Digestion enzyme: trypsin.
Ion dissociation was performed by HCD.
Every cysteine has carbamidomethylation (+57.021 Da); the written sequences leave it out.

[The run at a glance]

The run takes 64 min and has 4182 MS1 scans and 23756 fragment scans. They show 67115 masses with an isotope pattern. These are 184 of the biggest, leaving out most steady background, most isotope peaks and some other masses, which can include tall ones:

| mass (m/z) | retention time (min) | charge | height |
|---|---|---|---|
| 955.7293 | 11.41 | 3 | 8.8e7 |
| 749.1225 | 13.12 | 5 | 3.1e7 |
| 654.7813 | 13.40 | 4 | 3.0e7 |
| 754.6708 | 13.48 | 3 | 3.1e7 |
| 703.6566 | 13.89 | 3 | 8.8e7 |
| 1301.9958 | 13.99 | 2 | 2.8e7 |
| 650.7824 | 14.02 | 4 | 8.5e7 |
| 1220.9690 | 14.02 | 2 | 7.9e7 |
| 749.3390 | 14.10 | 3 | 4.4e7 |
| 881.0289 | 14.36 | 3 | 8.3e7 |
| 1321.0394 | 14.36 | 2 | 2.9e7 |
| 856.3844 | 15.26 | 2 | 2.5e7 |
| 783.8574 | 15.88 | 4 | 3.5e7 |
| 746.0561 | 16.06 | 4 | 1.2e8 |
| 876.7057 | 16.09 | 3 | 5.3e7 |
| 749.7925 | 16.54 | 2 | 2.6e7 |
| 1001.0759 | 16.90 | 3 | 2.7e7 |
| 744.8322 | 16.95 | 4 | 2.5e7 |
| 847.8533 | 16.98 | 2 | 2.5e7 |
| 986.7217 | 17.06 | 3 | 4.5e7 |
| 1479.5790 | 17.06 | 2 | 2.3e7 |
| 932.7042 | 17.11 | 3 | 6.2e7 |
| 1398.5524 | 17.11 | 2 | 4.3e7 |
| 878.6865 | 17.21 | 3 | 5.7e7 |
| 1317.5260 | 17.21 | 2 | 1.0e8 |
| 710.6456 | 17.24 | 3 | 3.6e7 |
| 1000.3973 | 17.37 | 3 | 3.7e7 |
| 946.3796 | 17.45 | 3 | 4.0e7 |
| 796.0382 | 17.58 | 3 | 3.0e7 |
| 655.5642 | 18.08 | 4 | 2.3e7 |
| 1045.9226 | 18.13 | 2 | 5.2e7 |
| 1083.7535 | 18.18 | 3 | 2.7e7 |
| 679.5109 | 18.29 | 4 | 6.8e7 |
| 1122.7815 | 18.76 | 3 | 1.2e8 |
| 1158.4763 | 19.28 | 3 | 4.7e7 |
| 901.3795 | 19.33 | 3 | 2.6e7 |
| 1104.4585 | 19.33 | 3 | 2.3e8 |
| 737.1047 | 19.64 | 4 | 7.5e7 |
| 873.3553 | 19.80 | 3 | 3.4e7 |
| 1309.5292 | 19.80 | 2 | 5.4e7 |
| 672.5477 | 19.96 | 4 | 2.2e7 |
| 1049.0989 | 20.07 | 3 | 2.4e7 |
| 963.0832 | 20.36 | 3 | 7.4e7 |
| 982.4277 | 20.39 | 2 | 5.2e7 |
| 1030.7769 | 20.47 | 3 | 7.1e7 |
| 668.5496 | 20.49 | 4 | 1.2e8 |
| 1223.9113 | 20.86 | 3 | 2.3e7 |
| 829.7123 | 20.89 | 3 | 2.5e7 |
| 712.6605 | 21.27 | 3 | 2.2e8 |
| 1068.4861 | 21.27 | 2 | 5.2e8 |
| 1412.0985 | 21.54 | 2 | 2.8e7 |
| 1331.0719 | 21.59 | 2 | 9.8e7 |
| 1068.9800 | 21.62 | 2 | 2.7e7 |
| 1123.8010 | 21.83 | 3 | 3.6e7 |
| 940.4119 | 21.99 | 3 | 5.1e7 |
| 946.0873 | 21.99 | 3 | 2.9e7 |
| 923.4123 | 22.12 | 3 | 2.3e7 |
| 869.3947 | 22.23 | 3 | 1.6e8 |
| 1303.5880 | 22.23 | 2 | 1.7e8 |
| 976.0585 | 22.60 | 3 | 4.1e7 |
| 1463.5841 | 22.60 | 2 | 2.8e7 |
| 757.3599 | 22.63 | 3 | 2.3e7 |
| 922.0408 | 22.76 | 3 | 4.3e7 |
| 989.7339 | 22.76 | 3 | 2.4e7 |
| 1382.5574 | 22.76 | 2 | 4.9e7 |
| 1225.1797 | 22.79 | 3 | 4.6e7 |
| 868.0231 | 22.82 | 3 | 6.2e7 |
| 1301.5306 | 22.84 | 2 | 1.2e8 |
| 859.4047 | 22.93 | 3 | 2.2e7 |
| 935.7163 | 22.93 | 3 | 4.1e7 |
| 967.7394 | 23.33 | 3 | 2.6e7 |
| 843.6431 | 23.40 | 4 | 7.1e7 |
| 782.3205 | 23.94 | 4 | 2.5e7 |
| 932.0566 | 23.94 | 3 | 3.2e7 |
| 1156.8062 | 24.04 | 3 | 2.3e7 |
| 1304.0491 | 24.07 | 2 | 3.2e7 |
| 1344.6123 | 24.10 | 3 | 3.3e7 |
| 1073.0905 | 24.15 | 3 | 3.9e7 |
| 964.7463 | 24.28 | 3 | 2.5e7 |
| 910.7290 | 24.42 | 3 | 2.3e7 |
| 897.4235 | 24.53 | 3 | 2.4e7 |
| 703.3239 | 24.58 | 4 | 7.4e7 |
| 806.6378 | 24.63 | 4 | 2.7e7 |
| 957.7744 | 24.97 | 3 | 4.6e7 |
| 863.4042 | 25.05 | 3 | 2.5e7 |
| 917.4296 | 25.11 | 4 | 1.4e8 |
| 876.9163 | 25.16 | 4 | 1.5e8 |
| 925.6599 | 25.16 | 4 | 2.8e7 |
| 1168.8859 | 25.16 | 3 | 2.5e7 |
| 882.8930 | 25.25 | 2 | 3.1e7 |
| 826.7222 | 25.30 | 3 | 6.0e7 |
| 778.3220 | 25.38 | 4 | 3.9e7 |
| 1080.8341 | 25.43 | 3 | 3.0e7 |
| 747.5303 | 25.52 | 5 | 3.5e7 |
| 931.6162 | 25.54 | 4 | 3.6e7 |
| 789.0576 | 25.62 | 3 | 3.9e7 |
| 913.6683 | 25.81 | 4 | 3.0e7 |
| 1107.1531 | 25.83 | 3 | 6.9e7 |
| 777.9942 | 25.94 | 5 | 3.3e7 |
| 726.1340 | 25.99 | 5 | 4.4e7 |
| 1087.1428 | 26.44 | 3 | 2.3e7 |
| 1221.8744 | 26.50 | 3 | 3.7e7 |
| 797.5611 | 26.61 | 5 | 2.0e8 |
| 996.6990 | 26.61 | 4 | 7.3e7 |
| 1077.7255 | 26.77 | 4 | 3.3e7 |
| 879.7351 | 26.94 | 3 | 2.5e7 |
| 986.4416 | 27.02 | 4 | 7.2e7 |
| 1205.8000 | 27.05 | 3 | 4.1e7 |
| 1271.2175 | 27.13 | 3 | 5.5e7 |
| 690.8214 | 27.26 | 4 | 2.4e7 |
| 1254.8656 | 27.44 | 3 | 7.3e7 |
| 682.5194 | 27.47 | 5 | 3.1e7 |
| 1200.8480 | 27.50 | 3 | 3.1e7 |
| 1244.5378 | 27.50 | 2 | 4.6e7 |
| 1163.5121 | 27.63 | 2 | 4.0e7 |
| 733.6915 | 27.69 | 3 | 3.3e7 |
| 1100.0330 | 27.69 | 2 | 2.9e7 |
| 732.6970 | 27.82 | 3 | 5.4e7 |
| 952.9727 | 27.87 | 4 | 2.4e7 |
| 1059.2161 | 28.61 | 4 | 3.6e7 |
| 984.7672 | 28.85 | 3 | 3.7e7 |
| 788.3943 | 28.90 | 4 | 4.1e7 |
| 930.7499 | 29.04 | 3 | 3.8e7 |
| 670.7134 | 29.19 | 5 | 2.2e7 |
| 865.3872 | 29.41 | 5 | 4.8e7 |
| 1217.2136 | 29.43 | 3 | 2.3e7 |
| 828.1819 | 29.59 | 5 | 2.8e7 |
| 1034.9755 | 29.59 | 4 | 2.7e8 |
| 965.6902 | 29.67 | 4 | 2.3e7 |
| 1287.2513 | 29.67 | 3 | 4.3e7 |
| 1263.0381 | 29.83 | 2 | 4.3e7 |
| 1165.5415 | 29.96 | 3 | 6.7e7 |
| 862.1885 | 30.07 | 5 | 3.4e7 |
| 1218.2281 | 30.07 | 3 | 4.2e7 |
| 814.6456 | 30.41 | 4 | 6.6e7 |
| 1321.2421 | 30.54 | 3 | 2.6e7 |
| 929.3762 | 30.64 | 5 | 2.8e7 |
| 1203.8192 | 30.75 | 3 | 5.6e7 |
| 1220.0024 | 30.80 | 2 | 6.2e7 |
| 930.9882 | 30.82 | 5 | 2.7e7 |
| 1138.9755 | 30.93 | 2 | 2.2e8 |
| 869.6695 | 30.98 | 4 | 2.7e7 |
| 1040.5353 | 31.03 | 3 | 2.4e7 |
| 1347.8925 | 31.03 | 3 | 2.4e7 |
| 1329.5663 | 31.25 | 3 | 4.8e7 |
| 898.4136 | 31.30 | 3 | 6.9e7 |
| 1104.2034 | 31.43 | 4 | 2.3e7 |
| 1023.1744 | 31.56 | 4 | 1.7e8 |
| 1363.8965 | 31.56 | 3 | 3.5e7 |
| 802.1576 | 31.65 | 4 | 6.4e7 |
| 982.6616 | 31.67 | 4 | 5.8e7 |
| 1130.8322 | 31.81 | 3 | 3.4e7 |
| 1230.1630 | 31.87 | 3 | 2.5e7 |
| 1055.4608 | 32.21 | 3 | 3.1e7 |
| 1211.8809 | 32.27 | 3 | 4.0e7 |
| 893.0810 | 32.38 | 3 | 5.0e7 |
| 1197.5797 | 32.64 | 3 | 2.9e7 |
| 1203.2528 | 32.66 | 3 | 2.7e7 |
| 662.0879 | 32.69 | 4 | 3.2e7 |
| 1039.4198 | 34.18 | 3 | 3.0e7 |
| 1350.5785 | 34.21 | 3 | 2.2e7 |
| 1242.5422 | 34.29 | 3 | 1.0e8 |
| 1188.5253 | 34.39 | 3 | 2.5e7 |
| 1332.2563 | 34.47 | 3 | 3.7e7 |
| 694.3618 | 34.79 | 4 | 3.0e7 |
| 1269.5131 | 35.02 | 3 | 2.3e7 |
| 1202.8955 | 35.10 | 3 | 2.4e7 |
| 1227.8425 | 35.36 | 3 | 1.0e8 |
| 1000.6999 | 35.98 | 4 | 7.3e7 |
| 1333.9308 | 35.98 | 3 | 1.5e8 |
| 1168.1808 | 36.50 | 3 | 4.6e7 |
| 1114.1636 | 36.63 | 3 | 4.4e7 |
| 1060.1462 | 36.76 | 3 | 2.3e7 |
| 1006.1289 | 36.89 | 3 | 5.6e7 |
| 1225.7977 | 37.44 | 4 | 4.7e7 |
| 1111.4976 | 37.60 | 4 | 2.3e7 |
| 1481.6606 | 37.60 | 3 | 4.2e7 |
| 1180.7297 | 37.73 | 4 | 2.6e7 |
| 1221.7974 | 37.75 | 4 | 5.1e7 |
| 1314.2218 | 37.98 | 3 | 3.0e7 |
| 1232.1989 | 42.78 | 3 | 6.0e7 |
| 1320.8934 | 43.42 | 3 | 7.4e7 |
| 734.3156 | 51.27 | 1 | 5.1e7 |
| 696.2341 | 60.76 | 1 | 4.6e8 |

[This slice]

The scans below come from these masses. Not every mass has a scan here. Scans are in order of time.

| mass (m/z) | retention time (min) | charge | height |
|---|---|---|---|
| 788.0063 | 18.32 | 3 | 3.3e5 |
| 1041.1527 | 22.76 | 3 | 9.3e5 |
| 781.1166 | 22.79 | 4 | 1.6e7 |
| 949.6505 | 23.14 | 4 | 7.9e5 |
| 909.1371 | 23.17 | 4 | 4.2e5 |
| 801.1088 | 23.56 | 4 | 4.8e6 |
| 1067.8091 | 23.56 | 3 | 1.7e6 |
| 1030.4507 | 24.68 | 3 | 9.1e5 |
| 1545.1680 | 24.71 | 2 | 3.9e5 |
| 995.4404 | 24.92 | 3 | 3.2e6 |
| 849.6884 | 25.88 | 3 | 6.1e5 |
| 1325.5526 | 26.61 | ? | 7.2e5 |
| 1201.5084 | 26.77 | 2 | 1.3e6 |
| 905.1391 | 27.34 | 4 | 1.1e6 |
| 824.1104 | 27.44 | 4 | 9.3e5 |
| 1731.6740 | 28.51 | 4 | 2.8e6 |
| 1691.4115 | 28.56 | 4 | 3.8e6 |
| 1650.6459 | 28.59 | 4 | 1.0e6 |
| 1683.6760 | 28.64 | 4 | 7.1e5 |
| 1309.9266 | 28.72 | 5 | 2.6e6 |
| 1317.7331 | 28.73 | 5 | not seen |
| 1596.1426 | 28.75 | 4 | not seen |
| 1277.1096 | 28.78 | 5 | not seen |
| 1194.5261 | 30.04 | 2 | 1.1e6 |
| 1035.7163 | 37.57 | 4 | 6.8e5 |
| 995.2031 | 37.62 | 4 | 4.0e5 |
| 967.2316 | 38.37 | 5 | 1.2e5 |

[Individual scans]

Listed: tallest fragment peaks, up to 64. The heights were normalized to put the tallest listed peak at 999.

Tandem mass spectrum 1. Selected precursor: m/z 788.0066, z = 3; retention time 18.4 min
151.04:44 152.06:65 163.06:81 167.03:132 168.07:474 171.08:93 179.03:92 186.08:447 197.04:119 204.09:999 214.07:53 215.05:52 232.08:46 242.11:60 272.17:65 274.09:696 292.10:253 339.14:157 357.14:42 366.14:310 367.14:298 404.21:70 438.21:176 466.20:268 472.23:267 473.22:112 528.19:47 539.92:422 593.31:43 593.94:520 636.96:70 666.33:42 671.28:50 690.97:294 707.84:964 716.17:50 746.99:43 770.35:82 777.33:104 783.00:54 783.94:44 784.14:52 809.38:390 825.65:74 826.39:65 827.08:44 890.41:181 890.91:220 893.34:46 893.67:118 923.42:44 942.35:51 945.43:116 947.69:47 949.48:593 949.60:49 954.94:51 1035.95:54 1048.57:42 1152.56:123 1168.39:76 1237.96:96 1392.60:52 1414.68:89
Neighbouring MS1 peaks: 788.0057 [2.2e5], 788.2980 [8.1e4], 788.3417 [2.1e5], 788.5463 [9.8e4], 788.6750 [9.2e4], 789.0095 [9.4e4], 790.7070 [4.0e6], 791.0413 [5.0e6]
Candidates:
- GGDHVPVS[+947.3230]HEQPR | very likely, 90%
Explained peaks: y(2) +PR at 272.17, y(5) +HEQ at 666.33, y(8) +PVS at 949.48, y(10)++ +HV at 593.31, b(4) at 367.14, b(5) +V at 466.20, a(4) at 339.14, a(5) at 438.21, HexNAc-2H2O at 168.07, HexNAc-H2O at 186.08, HexNAc at 204.09, NeuAc-H2O at 274.09, NeuAc at 292.10, HexHexNAc at 366.14, Y0+++ at 472.23, Y1+++ at 539.92, Y0++ at 707.84, Y1++ at 809.38, Y0 at 1414.68

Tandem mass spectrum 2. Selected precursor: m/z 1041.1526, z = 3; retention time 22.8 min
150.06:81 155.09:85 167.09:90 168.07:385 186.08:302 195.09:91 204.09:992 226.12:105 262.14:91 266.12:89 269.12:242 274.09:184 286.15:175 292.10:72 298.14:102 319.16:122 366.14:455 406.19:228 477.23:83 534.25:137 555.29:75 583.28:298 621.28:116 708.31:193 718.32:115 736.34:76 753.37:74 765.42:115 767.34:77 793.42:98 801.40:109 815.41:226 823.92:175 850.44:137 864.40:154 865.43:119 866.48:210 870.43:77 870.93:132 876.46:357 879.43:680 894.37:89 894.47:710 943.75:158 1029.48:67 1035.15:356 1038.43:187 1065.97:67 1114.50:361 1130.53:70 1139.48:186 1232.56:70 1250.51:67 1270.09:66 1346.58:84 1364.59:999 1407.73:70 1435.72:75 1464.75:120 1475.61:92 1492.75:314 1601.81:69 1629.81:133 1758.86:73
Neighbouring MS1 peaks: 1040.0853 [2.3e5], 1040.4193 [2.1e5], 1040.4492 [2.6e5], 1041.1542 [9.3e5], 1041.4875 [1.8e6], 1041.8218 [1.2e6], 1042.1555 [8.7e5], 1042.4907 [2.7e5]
Candidates:
- ERPAEPLTPPPSYGHQPQTGSGESSGASGDK | near certain, 99%
Explained peaks: y(2) +DK at 262.14, y(3) +G at 319.16, y(4) +S at 406.19, y(5) +A at 477.23, y(6) +G at 534.25, y(7) +S at 621.28, y(8) +S at 708.31, y(10) +GE at 894.37, y(12) +GS at 1038.43, y(13) +T at 1139.48, y(15) +PQ at 1364.59, y(22)++ at 1065.97, y(23)++ +P at 1114.50, y(26)++ +PLT at 1270.09, b(2) +ER at 286.15, b(5) +PAE at 583.28, b(7) +PL at 793.42, b(8) +T at 894.47, b(13) at 1435.72, b(14) +G at 1492.75, b(15) +H at 1629.81, b(15)++ at 815.41, b(16)++ +Q at 879.43, y(4)-NH3++ at 195.09, y(14)-NH3 at 1250.51, y(15)-H2O at 1346.58, y(16)-NH3 at 1475.61, b(2)-NH3 at 269.12, b(8)-H2O at 876.46, b(16)-H2O++ at 870.43, b(16)-NH3++ at 870.93, a(5) at 555.29, a(7) at 765.42, a(8) at 866.48, a(13) at 1407.73, a(14) at 1464.75, a(15) at 1601.81, parent-H2O+++ at 1035.15, int(QP) at 226.12, int(HQ) at 266.12, int(PAE) at 298.14

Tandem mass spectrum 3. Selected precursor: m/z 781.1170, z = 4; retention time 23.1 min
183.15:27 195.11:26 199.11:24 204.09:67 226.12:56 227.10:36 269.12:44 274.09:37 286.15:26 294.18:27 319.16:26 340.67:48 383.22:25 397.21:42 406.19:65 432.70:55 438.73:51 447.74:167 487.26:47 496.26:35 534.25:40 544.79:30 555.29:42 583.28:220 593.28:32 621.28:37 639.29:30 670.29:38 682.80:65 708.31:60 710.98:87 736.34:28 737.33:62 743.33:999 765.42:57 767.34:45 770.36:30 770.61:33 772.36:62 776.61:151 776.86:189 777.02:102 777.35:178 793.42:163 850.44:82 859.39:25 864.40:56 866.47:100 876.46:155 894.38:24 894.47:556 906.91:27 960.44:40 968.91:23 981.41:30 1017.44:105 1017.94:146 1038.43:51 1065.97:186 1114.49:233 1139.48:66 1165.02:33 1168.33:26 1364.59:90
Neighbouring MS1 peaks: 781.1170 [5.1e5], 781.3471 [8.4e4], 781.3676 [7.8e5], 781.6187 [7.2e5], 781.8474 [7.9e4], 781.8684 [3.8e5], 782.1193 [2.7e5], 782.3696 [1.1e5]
Same neutral mass as scan 2, at another charge and at about the same time. Recurring here: that scan's y(7), y(8), y(10), y(12), y(13), y(15), y(22)++ and y(23)++.
Candidates:
- ERPAEPLTPPPSYGHQPQTGSGESSGASGDK | near certain, 99%
Explained peaks: y(3) +GDK at 319.16, y(4) +S at 406.19, y(6) +GA at 534.25, y(7) +S at 621.28, y(8) +S at 708.31, y(10) +GE at 894.38, y(11) +S at 981.41, y(12) +G at 1038.43, y(13) +T at 1139.48, y(15) +PQ at 1364.59, y(15)++ at 682.80, y(20)++ at 968.91, y(21)++ +P at 1017.44, y(22)++ +P at 1065.97, y(22)+++ at 710.98, y(23)++ +P at 1114.49, y(23)+++ at 743.33, y(24)++ +T at 1165.02, y(24)+++ at 777.02, b(2) +ER at 286.15, b(5) +PAE at 583.28, b(6)++ +P at 340.67, b(7) +L at 793.42, b(7)++ at 397.21, b(8) +T at 894.47, b(8)++ at 447.74, b(9)++ +P at 496.26, b(10)++ +P at 544.79, b(2)-NH3 at 269.12, b(8)-H2O at 876.46, b(8)-H2O++ at 438.73, b(9)-H2O++ at 487.26, a(5) at 555.29, a(7) at 765.42, a(8) at 866.47, parent-H2O++++ at 776.61, parent-NH3++++ at 776.86, int(PP) at 195.11, int(TP) at 199.11, int(QP) at 226.12, int(EP) at 227.10, int(PPSYGH) at 639.29, int(PSYGHQ) at 670.29, y(24)+++ iso1 at 777.35, y(21)++ iso1 at 1017.94

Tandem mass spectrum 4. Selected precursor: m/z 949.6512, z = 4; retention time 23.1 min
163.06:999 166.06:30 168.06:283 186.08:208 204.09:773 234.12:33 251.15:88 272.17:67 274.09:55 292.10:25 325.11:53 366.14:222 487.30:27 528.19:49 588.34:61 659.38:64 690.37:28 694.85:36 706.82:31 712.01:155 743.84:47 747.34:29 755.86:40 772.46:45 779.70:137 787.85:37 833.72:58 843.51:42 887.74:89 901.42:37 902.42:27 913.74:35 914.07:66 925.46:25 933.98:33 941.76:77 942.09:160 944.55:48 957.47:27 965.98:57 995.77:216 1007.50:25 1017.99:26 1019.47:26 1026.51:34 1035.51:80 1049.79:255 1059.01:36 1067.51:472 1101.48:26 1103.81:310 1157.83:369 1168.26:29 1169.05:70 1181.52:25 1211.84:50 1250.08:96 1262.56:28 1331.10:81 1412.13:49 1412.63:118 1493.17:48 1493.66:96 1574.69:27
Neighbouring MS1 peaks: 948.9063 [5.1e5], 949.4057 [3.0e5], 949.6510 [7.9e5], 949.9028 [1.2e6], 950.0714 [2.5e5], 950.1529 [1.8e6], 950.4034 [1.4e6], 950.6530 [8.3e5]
Candidates:
- IHM[+15.9949]DCSNLTALATSKPR, glycosylated (about 1865 Da of glycan, composition uncertain) | very likely, 90%
Explained peaks: y(2) +PR at 272.17, y(4) +SK at 487.30, y(5) +T at 588.34, y(6) +A at 659.38, y(7) +L at 772.46, y(8) +A at 843.51, y(9) +T at 944.55, b(2) +IH at 251.15, HexNAc-2H2O at 168.06, HexNAc-H2O at 186.08, HexNAc at 204.09, HexHexNAc at 366.14, Hex2HexNAc at 528.19, Y1+++ at 712.01, Y2+++ at 779.70, Y3+++ at 833.72, Y4+++ at 887.74, Y5+++ at 941.76, Y0++ at 965.98, Y1++ at 1067.51, Y2++ at 1169.05, Y3++ at 1250.08, Y4++ at 1331.10, Y5++ at 1412.13, Y5+++ iso1 at 942.09, Y5++ iso1 at 1412.63

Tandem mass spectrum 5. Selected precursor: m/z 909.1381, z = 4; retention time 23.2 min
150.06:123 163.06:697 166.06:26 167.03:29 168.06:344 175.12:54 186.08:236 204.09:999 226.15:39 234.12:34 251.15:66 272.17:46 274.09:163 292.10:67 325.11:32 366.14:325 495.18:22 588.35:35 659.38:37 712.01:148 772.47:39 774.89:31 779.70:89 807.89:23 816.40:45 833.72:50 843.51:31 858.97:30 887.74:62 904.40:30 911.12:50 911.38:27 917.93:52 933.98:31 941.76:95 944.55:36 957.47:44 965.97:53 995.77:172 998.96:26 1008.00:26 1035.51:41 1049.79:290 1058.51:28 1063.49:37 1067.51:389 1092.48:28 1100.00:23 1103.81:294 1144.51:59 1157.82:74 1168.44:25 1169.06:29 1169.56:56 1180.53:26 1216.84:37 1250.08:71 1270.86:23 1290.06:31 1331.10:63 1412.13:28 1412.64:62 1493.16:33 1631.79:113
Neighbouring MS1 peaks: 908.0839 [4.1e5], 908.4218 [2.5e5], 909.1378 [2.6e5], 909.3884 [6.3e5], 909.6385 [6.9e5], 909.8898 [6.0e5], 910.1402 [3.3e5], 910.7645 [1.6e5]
Candidates:
- IHM[+15.9949]DCSNLTALATSKPR, glycosylated (about 1703 Da of glycan, composition uncertain) | very likely, 90%
Explained peaks: y(1) +R at 175.12, y(2) +P at 272.17, y(5) +TSK at 588.35, y(6) +A at 659.38, y(7) +L at 772.47, y(8) +A at 843.51, y(9) +T at 944.55, b(2) +IH at 251.15, HexNAc-2H2O at 168.06, HexNAc-H2O at 186.08, HexNAc at 204.09, HexHexNAc at 366.14, Y1+++ at 712.01, Y2+++ at 779.70, Y3+++ at 833.72, Y4+++ at 887.74, Y5+++ at 941.76, Y0++ at 965.97, Y1++ at 1067.51, Y2++ at 1169.06, Y3++ at 1250.08, Y4++ at 1331.10, Y5++ at 1412.13, int(KP) at 226.15, Y2++ iso1 at 1169.56, Y5++ iso1 at 1412.64

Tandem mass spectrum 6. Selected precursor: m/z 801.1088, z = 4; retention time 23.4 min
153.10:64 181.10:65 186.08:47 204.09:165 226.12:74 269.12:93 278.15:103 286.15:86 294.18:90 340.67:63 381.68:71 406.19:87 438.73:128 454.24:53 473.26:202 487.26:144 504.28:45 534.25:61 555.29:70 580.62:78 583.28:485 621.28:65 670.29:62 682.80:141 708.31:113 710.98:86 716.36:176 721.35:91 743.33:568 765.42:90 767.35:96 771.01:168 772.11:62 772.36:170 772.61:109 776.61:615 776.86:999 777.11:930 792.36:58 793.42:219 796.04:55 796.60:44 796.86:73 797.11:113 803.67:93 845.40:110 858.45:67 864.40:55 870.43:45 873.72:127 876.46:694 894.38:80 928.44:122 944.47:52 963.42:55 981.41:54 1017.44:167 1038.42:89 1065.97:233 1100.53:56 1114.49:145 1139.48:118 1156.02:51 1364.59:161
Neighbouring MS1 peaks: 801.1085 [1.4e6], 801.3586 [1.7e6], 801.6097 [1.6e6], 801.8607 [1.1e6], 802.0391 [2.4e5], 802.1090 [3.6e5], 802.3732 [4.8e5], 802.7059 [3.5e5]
Compared with scan 3, the neutral mass is about 79.97 Da heavier. Recurring here: that scan's y(13), y(15), y(15)++, y(21)++, y(22)++, y(22)+++, y(23)++ and y(23)+++. Shifted by that mass, divided by the ion's charge: that scan's y(24)+++ to 803.67.
Candidates:
- ERPAEPLT[+79.9663]PPPSYGHQPQTGSGESSGASGDK | near certain, 99%
Explained peaks: y(4) at 406.19, y(6) +GA at 534.25, y(7) +S at 621.28, y(8) +S at 708.31, y(10) +GE at 894.38, y(11) +S at 981.41, y(12) +G at 1038.42, y(13) +T at 1139.48, y(15) +PQ at 1364.59, y(15)++ at 682.80, y(21)++ at 1017.44, y(22)++ +P at 1065.97, y(22)+++ at 710.98, y(23)++ +P at 1114.49, y(23)+++ at 743.33, y(24)+++ +T[+79.9663] at 803.67, y(26)+++ +PL at 873.72, b(2) +ER at 286.15, b(4) +PA at 454.24, b(5) +E at 583.28, b(6)++ +P at 340.67, b(7) +L at 793.42, y(24)-H3PO4++ at 1156.02, b(2)-NH3 at 269.12, b(8)-H3PO4 at 876.46, b(8)-H3PO4++ at 438.73, b(9)-H3PO4++ at 487.26, b(16)-H3PO4++ at 870.43, a(5) at 555.29, a(7) at 765.42, parent-H3PO4++++ at 776.61, parent-H2O++++ at 796.60, parent-NH3++++ at 796.86, int(QP) at 226.12, int(PSYGHQ) at 670.29, parent-H3PO4++++ iso1 at 776.86, parent-H3PO4++++ iso2 at 777.11, parent-NH3++++ iso1 at 797.11

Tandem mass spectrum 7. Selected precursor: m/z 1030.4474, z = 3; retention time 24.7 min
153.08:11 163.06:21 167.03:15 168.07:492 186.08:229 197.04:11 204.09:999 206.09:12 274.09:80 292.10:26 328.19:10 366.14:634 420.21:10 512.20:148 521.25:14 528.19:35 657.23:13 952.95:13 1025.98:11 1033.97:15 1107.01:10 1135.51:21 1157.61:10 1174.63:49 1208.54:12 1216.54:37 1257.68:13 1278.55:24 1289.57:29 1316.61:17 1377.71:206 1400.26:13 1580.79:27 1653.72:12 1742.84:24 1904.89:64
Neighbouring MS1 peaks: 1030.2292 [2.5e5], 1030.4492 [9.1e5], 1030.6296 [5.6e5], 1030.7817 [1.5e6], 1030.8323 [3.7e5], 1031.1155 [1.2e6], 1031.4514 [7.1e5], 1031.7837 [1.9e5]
Candidates:
- IVDVNLTSEGK plus an N-glycan near 1915 Da; its composition is open | very likely, 90%
Explained peaks: y(4) at 420.21, y(5) +T at 521.25, b(3) +IVD at 328.19, HexNAc-2H2O at 168.07, HexNAc-H2O at 186.08, HexNAc at 204.09, HexHexNAc at 366.14, HexHexNAcFuc at 512.20, Hex2HexNAc at 528.19, Y4++ at 952.95, Y5++ at 1033.97, Y0 at 1174.63, Y1 at 1377.71, Y2 at 1580.79, Y3 at 1742.84, Y4 at 1904.89

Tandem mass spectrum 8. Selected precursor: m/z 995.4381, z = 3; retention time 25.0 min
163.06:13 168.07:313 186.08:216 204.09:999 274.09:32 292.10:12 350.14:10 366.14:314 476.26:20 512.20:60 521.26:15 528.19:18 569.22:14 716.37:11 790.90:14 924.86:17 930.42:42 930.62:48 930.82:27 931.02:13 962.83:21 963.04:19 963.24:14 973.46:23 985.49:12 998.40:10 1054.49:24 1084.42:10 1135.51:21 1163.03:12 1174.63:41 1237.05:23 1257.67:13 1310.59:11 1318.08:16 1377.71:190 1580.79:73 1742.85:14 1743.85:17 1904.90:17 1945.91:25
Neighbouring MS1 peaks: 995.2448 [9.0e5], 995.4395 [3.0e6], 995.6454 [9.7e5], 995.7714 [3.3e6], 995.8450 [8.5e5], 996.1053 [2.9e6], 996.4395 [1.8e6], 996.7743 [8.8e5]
Candidates: unknown

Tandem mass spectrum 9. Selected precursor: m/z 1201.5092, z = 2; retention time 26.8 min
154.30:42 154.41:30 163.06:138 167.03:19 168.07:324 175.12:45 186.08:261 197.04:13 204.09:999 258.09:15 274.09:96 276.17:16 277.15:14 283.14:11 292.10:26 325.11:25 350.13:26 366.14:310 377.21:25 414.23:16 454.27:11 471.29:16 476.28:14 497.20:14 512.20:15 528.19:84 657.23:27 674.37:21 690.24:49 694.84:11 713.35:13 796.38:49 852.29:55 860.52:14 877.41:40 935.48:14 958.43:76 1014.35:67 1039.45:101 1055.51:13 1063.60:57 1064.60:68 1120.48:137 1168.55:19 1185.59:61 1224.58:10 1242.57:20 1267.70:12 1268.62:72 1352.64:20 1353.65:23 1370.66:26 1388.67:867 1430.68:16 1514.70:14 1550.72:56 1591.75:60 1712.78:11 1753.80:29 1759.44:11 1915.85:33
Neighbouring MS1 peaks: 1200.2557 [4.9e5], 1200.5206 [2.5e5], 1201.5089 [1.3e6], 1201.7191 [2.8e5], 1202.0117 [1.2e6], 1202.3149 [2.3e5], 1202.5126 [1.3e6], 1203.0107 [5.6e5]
Candidates:
- GEYFVNVTTR with an N-glycan of about 1216 Da, composition not settled | very likely, 90%
Explained peaks: y(1) +R at 175.12, y(2) +T at 276.17, y(3) +T at 377.21, y(4) +V at 476.28, b(3) +GEY at 350.13, b(4) +F at 497.20, HexNAc-2H2O at 168.07, HexNAc-H2O at 186.08, HexNAc at 204.09, HexHexNAc at 366.14, Hex2HexNAc at 528.19, Y1++ at 694.84, Y2++ at 796.38, Y3++ at 877.41, Y4++ at 958.43, Y5++ at 1039.45, Y0 at 1185.59, Y1 at 1388.67, Y2 at 1591.75, Y3 at 1753.80, Y4 at 1915.85, int(VNVT) at 414.23

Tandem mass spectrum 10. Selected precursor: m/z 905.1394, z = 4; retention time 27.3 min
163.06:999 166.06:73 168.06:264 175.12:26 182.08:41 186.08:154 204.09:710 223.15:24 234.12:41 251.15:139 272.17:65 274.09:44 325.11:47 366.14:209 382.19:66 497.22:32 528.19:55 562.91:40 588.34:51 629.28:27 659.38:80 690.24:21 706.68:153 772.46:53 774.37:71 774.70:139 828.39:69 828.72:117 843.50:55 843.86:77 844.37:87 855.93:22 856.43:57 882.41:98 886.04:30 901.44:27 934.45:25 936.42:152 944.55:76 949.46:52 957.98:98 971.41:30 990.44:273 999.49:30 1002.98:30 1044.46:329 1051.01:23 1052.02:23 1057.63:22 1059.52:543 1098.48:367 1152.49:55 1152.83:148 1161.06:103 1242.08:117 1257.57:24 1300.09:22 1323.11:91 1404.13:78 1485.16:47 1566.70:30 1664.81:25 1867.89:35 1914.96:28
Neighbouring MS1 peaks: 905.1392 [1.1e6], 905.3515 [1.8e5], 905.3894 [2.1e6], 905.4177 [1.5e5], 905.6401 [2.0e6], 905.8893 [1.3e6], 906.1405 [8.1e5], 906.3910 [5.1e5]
Candidates:
- IHMDCSN[+1702.5813]LTALATSKPR | very likely, 90%
Explained peaks: y(1) +R at 175.12, y(2) +P at 272.17, y(5) +TSK at 588.34, y(6) +A at 659.38, y(7) +L at 772.46, y(8) +A at 843.50, y(9) +T at 944.55, y(10) +L at 1057.63, y(15) at 1664.81, y(16)++ +H at 901.44, b(2) +IH at 251.15, b(3) +M at 382.19, b(4) +D at 497.22, b(8) at 971.41, a(2) at 223.15, HexNAc-2H2O at 168.06, HexNAc-H2O at 186.08, HexNAc at 204.09, HexHexNAc at 366.14, Hex2HexNAc at 528.19, Y1+++ at 706.68, Y2+++ at 774.37, Y3+++ at 828.39, Y4+++ at 882.41, Y5+++ at 936.42, Y0++ at 957.98, Y1++ at 1059.52, Y2++ at 1161.06, Y3++ at 1242.08, Y4++ at 1323.11, Y5++ at 1404.13, Y0 at 1914.96, Y2+++ iso1 at 774.70, Y3+++ iso1 at 828.72

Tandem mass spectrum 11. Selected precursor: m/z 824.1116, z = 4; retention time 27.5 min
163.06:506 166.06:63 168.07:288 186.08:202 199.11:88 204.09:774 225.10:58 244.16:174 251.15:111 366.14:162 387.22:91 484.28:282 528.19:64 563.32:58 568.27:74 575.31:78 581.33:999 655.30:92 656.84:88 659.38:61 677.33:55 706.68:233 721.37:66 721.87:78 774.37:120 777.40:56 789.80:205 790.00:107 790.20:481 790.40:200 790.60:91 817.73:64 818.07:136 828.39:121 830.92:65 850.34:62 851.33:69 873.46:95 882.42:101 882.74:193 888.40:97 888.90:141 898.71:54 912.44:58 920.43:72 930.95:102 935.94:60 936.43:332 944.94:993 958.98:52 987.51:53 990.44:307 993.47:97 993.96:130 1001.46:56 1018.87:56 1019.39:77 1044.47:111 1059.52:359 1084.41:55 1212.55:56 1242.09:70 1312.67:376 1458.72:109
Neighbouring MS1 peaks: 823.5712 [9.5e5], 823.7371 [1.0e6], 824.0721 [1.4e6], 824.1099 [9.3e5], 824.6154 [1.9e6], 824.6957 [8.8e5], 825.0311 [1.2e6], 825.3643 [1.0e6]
Candidates: unidentified

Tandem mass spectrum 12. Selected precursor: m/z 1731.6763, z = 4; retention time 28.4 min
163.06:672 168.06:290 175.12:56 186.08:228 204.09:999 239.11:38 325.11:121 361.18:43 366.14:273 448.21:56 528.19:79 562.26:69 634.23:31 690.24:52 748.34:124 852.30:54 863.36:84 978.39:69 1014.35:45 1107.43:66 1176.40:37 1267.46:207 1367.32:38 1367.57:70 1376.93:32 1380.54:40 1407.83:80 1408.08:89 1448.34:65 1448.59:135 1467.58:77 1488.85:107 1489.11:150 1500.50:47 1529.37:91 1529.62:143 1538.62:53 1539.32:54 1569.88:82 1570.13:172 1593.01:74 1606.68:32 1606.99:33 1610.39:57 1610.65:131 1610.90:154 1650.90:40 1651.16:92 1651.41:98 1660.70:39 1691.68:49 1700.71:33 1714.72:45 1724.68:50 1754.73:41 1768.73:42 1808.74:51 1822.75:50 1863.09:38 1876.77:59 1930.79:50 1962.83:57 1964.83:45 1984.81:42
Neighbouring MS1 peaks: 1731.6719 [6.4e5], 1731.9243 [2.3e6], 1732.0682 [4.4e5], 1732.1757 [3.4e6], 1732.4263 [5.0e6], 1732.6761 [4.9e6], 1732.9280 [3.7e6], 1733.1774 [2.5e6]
Candidates: unknown

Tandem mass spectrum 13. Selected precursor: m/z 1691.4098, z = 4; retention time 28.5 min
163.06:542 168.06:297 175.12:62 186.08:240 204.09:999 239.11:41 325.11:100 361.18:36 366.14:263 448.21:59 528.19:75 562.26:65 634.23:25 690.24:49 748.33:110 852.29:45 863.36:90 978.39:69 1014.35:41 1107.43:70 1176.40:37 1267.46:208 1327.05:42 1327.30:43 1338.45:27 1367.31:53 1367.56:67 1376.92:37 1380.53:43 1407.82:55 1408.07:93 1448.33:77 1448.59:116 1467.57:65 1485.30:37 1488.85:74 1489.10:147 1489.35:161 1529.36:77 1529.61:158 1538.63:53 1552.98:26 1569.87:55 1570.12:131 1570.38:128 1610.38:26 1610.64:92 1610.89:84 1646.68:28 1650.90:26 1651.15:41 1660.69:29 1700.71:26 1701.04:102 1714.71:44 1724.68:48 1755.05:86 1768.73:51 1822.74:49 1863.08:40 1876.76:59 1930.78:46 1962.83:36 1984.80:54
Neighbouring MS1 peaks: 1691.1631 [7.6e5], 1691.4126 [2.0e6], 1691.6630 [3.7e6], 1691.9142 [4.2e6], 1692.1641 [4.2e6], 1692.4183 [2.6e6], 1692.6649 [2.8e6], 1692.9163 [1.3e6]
Candidates: none found

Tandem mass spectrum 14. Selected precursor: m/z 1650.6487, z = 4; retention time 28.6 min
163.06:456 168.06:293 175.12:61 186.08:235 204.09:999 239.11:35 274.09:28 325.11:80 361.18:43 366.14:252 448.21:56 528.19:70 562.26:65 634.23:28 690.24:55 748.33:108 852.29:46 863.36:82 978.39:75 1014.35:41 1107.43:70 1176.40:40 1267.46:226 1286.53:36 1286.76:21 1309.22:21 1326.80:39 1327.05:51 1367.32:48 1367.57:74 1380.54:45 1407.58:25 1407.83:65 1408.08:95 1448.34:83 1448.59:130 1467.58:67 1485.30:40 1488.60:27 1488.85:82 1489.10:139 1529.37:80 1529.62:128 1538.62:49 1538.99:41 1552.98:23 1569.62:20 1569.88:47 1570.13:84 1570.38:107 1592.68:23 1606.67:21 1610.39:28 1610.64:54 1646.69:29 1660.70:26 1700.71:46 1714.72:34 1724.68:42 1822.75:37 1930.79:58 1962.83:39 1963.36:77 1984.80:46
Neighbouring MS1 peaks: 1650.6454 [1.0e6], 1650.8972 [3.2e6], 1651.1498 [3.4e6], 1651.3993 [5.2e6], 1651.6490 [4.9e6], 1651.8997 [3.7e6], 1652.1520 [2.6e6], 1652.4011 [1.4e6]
Candidates: no peptide assigned

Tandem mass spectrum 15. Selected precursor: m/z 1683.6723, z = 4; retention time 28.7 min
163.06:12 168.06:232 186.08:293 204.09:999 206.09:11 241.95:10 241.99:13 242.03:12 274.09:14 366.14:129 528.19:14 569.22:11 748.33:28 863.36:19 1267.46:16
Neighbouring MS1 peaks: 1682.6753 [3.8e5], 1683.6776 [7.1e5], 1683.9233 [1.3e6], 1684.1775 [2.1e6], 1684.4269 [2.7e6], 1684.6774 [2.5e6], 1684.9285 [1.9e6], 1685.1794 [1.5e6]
Candidates: unassigned

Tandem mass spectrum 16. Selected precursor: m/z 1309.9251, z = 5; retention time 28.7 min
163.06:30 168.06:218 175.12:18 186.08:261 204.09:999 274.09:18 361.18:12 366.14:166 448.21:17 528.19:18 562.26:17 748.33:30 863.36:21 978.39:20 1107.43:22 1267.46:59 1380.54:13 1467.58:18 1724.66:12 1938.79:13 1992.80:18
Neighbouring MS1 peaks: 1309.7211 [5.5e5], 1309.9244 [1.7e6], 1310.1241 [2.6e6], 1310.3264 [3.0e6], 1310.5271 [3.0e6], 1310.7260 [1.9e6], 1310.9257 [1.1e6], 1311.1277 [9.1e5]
Candidates: unknown

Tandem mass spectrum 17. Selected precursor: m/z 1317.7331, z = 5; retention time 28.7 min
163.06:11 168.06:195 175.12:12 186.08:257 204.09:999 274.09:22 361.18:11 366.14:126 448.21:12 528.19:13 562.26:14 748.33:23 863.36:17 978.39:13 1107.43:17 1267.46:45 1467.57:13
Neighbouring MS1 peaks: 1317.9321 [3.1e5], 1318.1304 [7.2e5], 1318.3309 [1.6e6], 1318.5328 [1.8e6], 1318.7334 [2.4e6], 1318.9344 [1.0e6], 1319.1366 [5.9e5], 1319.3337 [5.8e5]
Candidates: unidentified

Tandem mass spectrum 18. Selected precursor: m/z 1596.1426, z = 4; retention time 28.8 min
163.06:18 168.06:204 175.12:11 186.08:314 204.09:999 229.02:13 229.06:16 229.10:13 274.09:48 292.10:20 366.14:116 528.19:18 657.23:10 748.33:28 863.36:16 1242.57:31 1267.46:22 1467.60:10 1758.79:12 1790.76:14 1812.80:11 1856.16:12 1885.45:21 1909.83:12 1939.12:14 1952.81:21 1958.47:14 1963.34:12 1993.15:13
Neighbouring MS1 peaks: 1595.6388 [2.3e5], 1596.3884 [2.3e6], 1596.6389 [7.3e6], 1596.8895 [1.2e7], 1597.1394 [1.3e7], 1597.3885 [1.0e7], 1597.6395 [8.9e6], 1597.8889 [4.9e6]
Candidates: no reliable match

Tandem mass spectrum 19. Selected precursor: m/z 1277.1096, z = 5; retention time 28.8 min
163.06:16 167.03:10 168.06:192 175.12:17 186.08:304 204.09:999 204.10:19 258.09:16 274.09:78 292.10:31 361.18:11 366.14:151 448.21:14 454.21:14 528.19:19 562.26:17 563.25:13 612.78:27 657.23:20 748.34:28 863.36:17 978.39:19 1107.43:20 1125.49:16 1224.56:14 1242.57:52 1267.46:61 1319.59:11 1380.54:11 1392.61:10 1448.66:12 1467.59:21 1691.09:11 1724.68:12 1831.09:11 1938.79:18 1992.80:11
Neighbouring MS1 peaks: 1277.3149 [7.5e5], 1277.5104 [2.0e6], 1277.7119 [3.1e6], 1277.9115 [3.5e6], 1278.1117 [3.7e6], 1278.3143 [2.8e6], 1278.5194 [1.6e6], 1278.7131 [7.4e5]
Candidates: no confident match

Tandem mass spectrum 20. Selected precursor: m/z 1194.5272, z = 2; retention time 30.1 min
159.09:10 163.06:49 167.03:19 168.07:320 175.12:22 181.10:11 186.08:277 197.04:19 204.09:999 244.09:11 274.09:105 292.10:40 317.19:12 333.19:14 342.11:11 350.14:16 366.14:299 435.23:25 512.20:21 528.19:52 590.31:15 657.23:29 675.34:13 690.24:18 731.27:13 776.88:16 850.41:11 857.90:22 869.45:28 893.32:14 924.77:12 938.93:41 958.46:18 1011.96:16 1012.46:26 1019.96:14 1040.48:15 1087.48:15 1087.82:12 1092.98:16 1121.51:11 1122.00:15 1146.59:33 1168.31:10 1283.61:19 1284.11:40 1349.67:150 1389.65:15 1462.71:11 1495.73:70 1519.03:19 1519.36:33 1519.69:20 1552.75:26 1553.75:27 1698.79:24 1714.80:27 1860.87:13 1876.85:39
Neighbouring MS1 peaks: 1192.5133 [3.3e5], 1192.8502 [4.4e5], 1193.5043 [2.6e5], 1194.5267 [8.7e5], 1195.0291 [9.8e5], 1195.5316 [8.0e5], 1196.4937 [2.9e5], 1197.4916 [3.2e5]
Candidates:
- VINETWAWK plus an N-glycan near 1241 Da; its composition is open | very likely, 90%
Explained peaks: y(2) +WK at 333.19, y(4) +WA at 590.31, HexNAc-2H2O at 168.07, HexNAc-H2O at 186.08, HexNAc at 204.09, HexHexNAc at 366.14, HexHexNAcFuc at 512.20, Hex2HexNAc at 528.19, Y1++ at 675.34, Y2++ at 776.88, Y3++ at 857.90, Y4++ at 938.93, Y5++ at 1019.96, Y0 at 1146.59, Y1 at 1349.67, Y1+Fuc at 1495.73, Y2 at 1552.75, Y2+Fuc at 1698.79, Y3 at 1714.80, Y4 at 1876.85, int(NE) at 244.09, imm(W) at 159.09, Y2 iso1 at 1553.75

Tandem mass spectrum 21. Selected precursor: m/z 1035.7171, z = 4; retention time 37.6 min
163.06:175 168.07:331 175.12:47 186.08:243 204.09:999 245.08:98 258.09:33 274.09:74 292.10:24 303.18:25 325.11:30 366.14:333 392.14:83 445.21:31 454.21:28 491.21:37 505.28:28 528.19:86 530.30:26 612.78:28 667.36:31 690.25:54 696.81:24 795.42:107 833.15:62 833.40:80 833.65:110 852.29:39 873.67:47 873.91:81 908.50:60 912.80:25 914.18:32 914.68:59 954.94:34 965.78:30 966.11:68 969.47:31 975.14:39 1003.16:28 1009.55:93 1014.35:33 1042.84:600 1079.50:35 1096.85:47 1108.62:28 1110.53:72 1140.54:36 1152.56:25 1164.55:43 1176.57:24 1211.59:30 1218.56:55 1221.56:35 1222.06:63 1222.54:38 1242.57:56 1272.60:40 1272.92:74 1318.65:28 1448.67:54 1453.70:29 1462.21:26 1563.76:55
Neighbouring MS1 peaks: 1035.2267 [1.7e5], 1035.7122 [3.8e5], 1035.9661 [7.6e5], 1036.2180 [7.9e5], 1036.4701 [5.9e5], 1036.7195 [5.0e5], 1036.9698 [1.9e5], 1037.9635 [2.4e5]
Candidates:
- EDFVLTAAHCWGSNINVTLGAHNIQR, glycosylated (about 1216 Da of glycan, composition uncertain) | very likely, 90%
Explained peaks: y(1) +R at 175.12, y(2) +Q at 303.18, y(4) +NI at 530.30, y(5) +H at 667.36, y(7) +GA at 795.42, y(8) +L at 908.50, y(9) +T at 1009.55, y(9)++ at 505.28, y(10) +V at 1108.62, b(2) +ED at 245.08, b(3) +F at 392.14, b(4) +V at 491.21, HexNAc-2H2O at 168.07, HexNAc-H2O at 186.08, HexNAc at 204.09, HexHexNAc at 366.14, Hex2HexNAc at 528.19, Y2++++ at 833.15, Y3++++ at 873.67, Y4++++ at 914.18, Y0+++ at 975.14, Y1+++ at 1042.84, Y2+++ at 1110.53, Y3+++ at 1164.55, Y4+++ at 1218.56, Y0++ at 1462.21, Y1++ at 1563.76, Y2++++ iso1 at 833.40, Y2++++ iso2 at 833.65, Y3++++ iso1 at 873.91

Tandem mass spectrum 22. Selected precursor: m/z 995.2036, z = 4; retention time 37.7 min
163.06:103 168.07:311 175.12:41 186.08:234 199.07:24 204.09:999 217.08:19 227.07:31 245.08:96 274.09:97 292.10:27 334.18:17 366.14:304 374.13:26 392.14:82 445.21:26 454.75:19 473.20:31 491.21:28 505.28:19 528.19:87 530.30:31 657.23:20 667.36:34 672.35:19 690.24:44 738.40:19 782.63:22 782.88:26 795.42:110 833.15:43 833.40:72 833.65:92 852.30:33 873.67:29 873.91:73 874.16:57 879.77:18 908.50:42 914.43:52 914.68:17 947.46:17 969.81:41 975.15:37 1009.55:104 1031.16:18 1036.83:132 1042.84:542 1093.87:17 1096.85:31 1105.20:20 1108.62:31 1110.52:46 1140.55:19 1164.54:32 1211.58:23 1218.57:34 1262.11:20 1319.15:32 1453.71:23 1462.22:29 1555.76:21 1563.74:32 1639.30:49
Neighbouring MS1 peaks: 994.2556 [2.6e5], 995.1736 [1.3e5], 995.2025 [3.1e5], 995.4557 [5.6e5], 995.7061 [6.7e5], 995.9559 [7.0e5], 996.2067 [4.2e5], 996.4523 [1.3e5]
Candidates:
- EDFVLTAAHCWGSNINVTLGAHNIQR, glycosylated (about 1054 Da of glycan, composition uncertain) | very likely, 90%
Explained peaks: y(1) +R at 175.12, y(4) +NIQ at 530.30, y(5) +H at 667.36, y(5)++ at 334.18, y(6) +A at 738.40, y(7) +G at 795.42, y(8) +L at 908.50, y(8)++ at 454.75, y(9) +T at 1009.55, y(9)++ at 505.28, y(10) +V at 1108.62, b(2) +ED at 245.08, b(3) +F at 392.14, b(4) +V at 491.21, b(2)-H2O at 227.07, b(3)-H2O at 374.13, b(4)-H2O at 473.20, a(2) at 217.08, HexNAc-2H2O at 168.07, HexNAc-H2O at 186.08, HexNAc at 204.09, HexHexNAc at 366.14, Hex2HexNAc at 528.19, Y2++++ at 833.15, Y3++++ at 873.67, Y0+++ at 975.15, Y1+++ at 1042.84, Y2+++ at 1110.52, Y3+++ at 1164.54, Y4+++ at 1218.57, Y0++ at 1462.22, Y1++ at 1563.74, Y2++++ iso1 at 833.40, Y2++++ iso2 at 833.65, Y3++++ iso1 at 873.91, Y3++++ iso2 at 874.16

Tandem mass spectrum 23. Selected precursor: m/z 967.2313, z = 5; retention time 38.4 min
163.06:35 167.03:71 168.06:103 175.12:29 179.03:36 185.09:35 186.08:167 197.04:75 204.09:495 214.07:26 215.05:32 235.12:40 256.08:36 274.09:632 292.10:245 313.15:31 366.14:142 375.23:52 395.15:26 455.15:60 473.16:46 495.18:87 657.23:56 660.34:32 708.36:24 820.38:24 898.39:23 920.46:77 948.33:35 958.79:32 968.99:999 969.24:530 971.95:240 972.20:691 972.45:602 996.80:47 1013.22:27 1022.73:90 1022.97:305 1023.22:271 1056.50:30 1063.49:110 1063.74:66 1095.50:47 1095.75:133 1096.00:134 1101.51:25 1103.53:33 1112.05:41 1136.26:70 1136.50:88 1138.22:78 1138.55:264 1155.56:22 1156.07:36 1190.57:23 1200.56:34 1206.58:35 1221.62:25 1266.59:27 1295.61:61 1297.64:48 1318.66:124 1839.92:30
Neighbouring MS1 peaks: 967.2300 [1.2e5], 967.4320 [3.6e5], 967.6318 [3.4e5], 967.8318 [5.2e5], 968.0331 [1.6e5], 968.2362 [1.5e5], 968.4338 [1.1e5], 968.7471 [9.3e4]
Candidates: no peptide assigned

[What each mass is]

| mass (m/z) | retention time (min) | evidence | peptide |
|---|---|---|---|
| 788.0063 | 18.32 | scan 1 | GGDHVPVS[+947.3230]HEQPR |
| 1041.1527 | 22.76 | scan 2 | ERPAEPLTPPPSYGHQPQTGSGESSGASGDK |
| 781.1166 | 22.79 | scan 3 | ERPAEPLTPPPSYGHQPQTGSGESSGASGDK |
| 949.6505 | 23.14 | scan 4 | IHM[+15.9949]DCSNLTALATSKPR with an N-glycan of about 1865 Da, composition not settled |
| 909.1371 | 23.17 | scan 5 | IHM[+15.9949]DCSNLTALATSKPR with an N-glycan of about 1703 Da, composition not settled |
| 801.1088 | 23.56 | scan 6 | ERPAEPLT[+79.9663]PPPSYGHQPQTGSGESSGASGDK |
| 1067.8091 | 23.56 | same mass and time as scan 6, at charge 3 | ERPAEPLT[+79.9663]PPPSYGHQPQTGSGESSGASGDK |
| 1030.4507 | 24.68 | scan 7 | IVDVNLTSEGK with an N-glycan of about 1915 Da, composition not settled |
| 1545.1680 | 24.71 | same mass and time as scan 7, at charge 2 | IVDVNLTSEGK plus an N-glycan near 1915 Da; its composition is open |
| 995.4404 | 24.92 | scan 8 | not assigned |
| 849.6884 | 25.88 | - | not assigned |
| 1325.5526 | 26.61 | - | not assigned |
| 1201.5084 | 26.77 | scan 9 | GEYFVNVTTR with an N-glycan of about 1216 Da, composition not settled |
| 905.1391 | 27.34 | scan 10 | IHMDCSN[+1702.5813]LTALATSKPR |
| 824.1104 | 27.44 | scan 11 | not assigned |
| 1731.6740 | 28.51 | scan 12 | not assigned |
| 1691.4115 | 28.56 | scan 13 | not assigned |
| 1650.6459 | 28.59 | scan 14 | not assigned |
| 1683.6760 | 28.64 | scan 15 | not assigned |
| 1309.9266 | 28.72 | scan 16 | not assigned |
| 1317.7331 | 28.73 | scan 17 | not assigned |
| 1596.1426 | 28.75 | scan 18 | not assigned |
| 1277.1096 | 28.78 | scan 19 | not assigned |
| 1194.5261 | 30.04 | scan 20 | VINETWAWK carrying about 1241 Da of N-glycan of unsettled composition |
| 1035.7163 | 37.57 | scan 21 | EDFVLTAAHCWGSNINVTLGAHNIQR plus an N-glycan near 1216 Da; its composition is open |
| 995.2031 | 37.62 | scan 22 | EDFVLTAAHCWGSNINVTLGAHNIQR, glycosylated (about 1054 Da of glycan, composition uncertain) |
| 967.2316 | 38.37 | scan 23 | not assigned |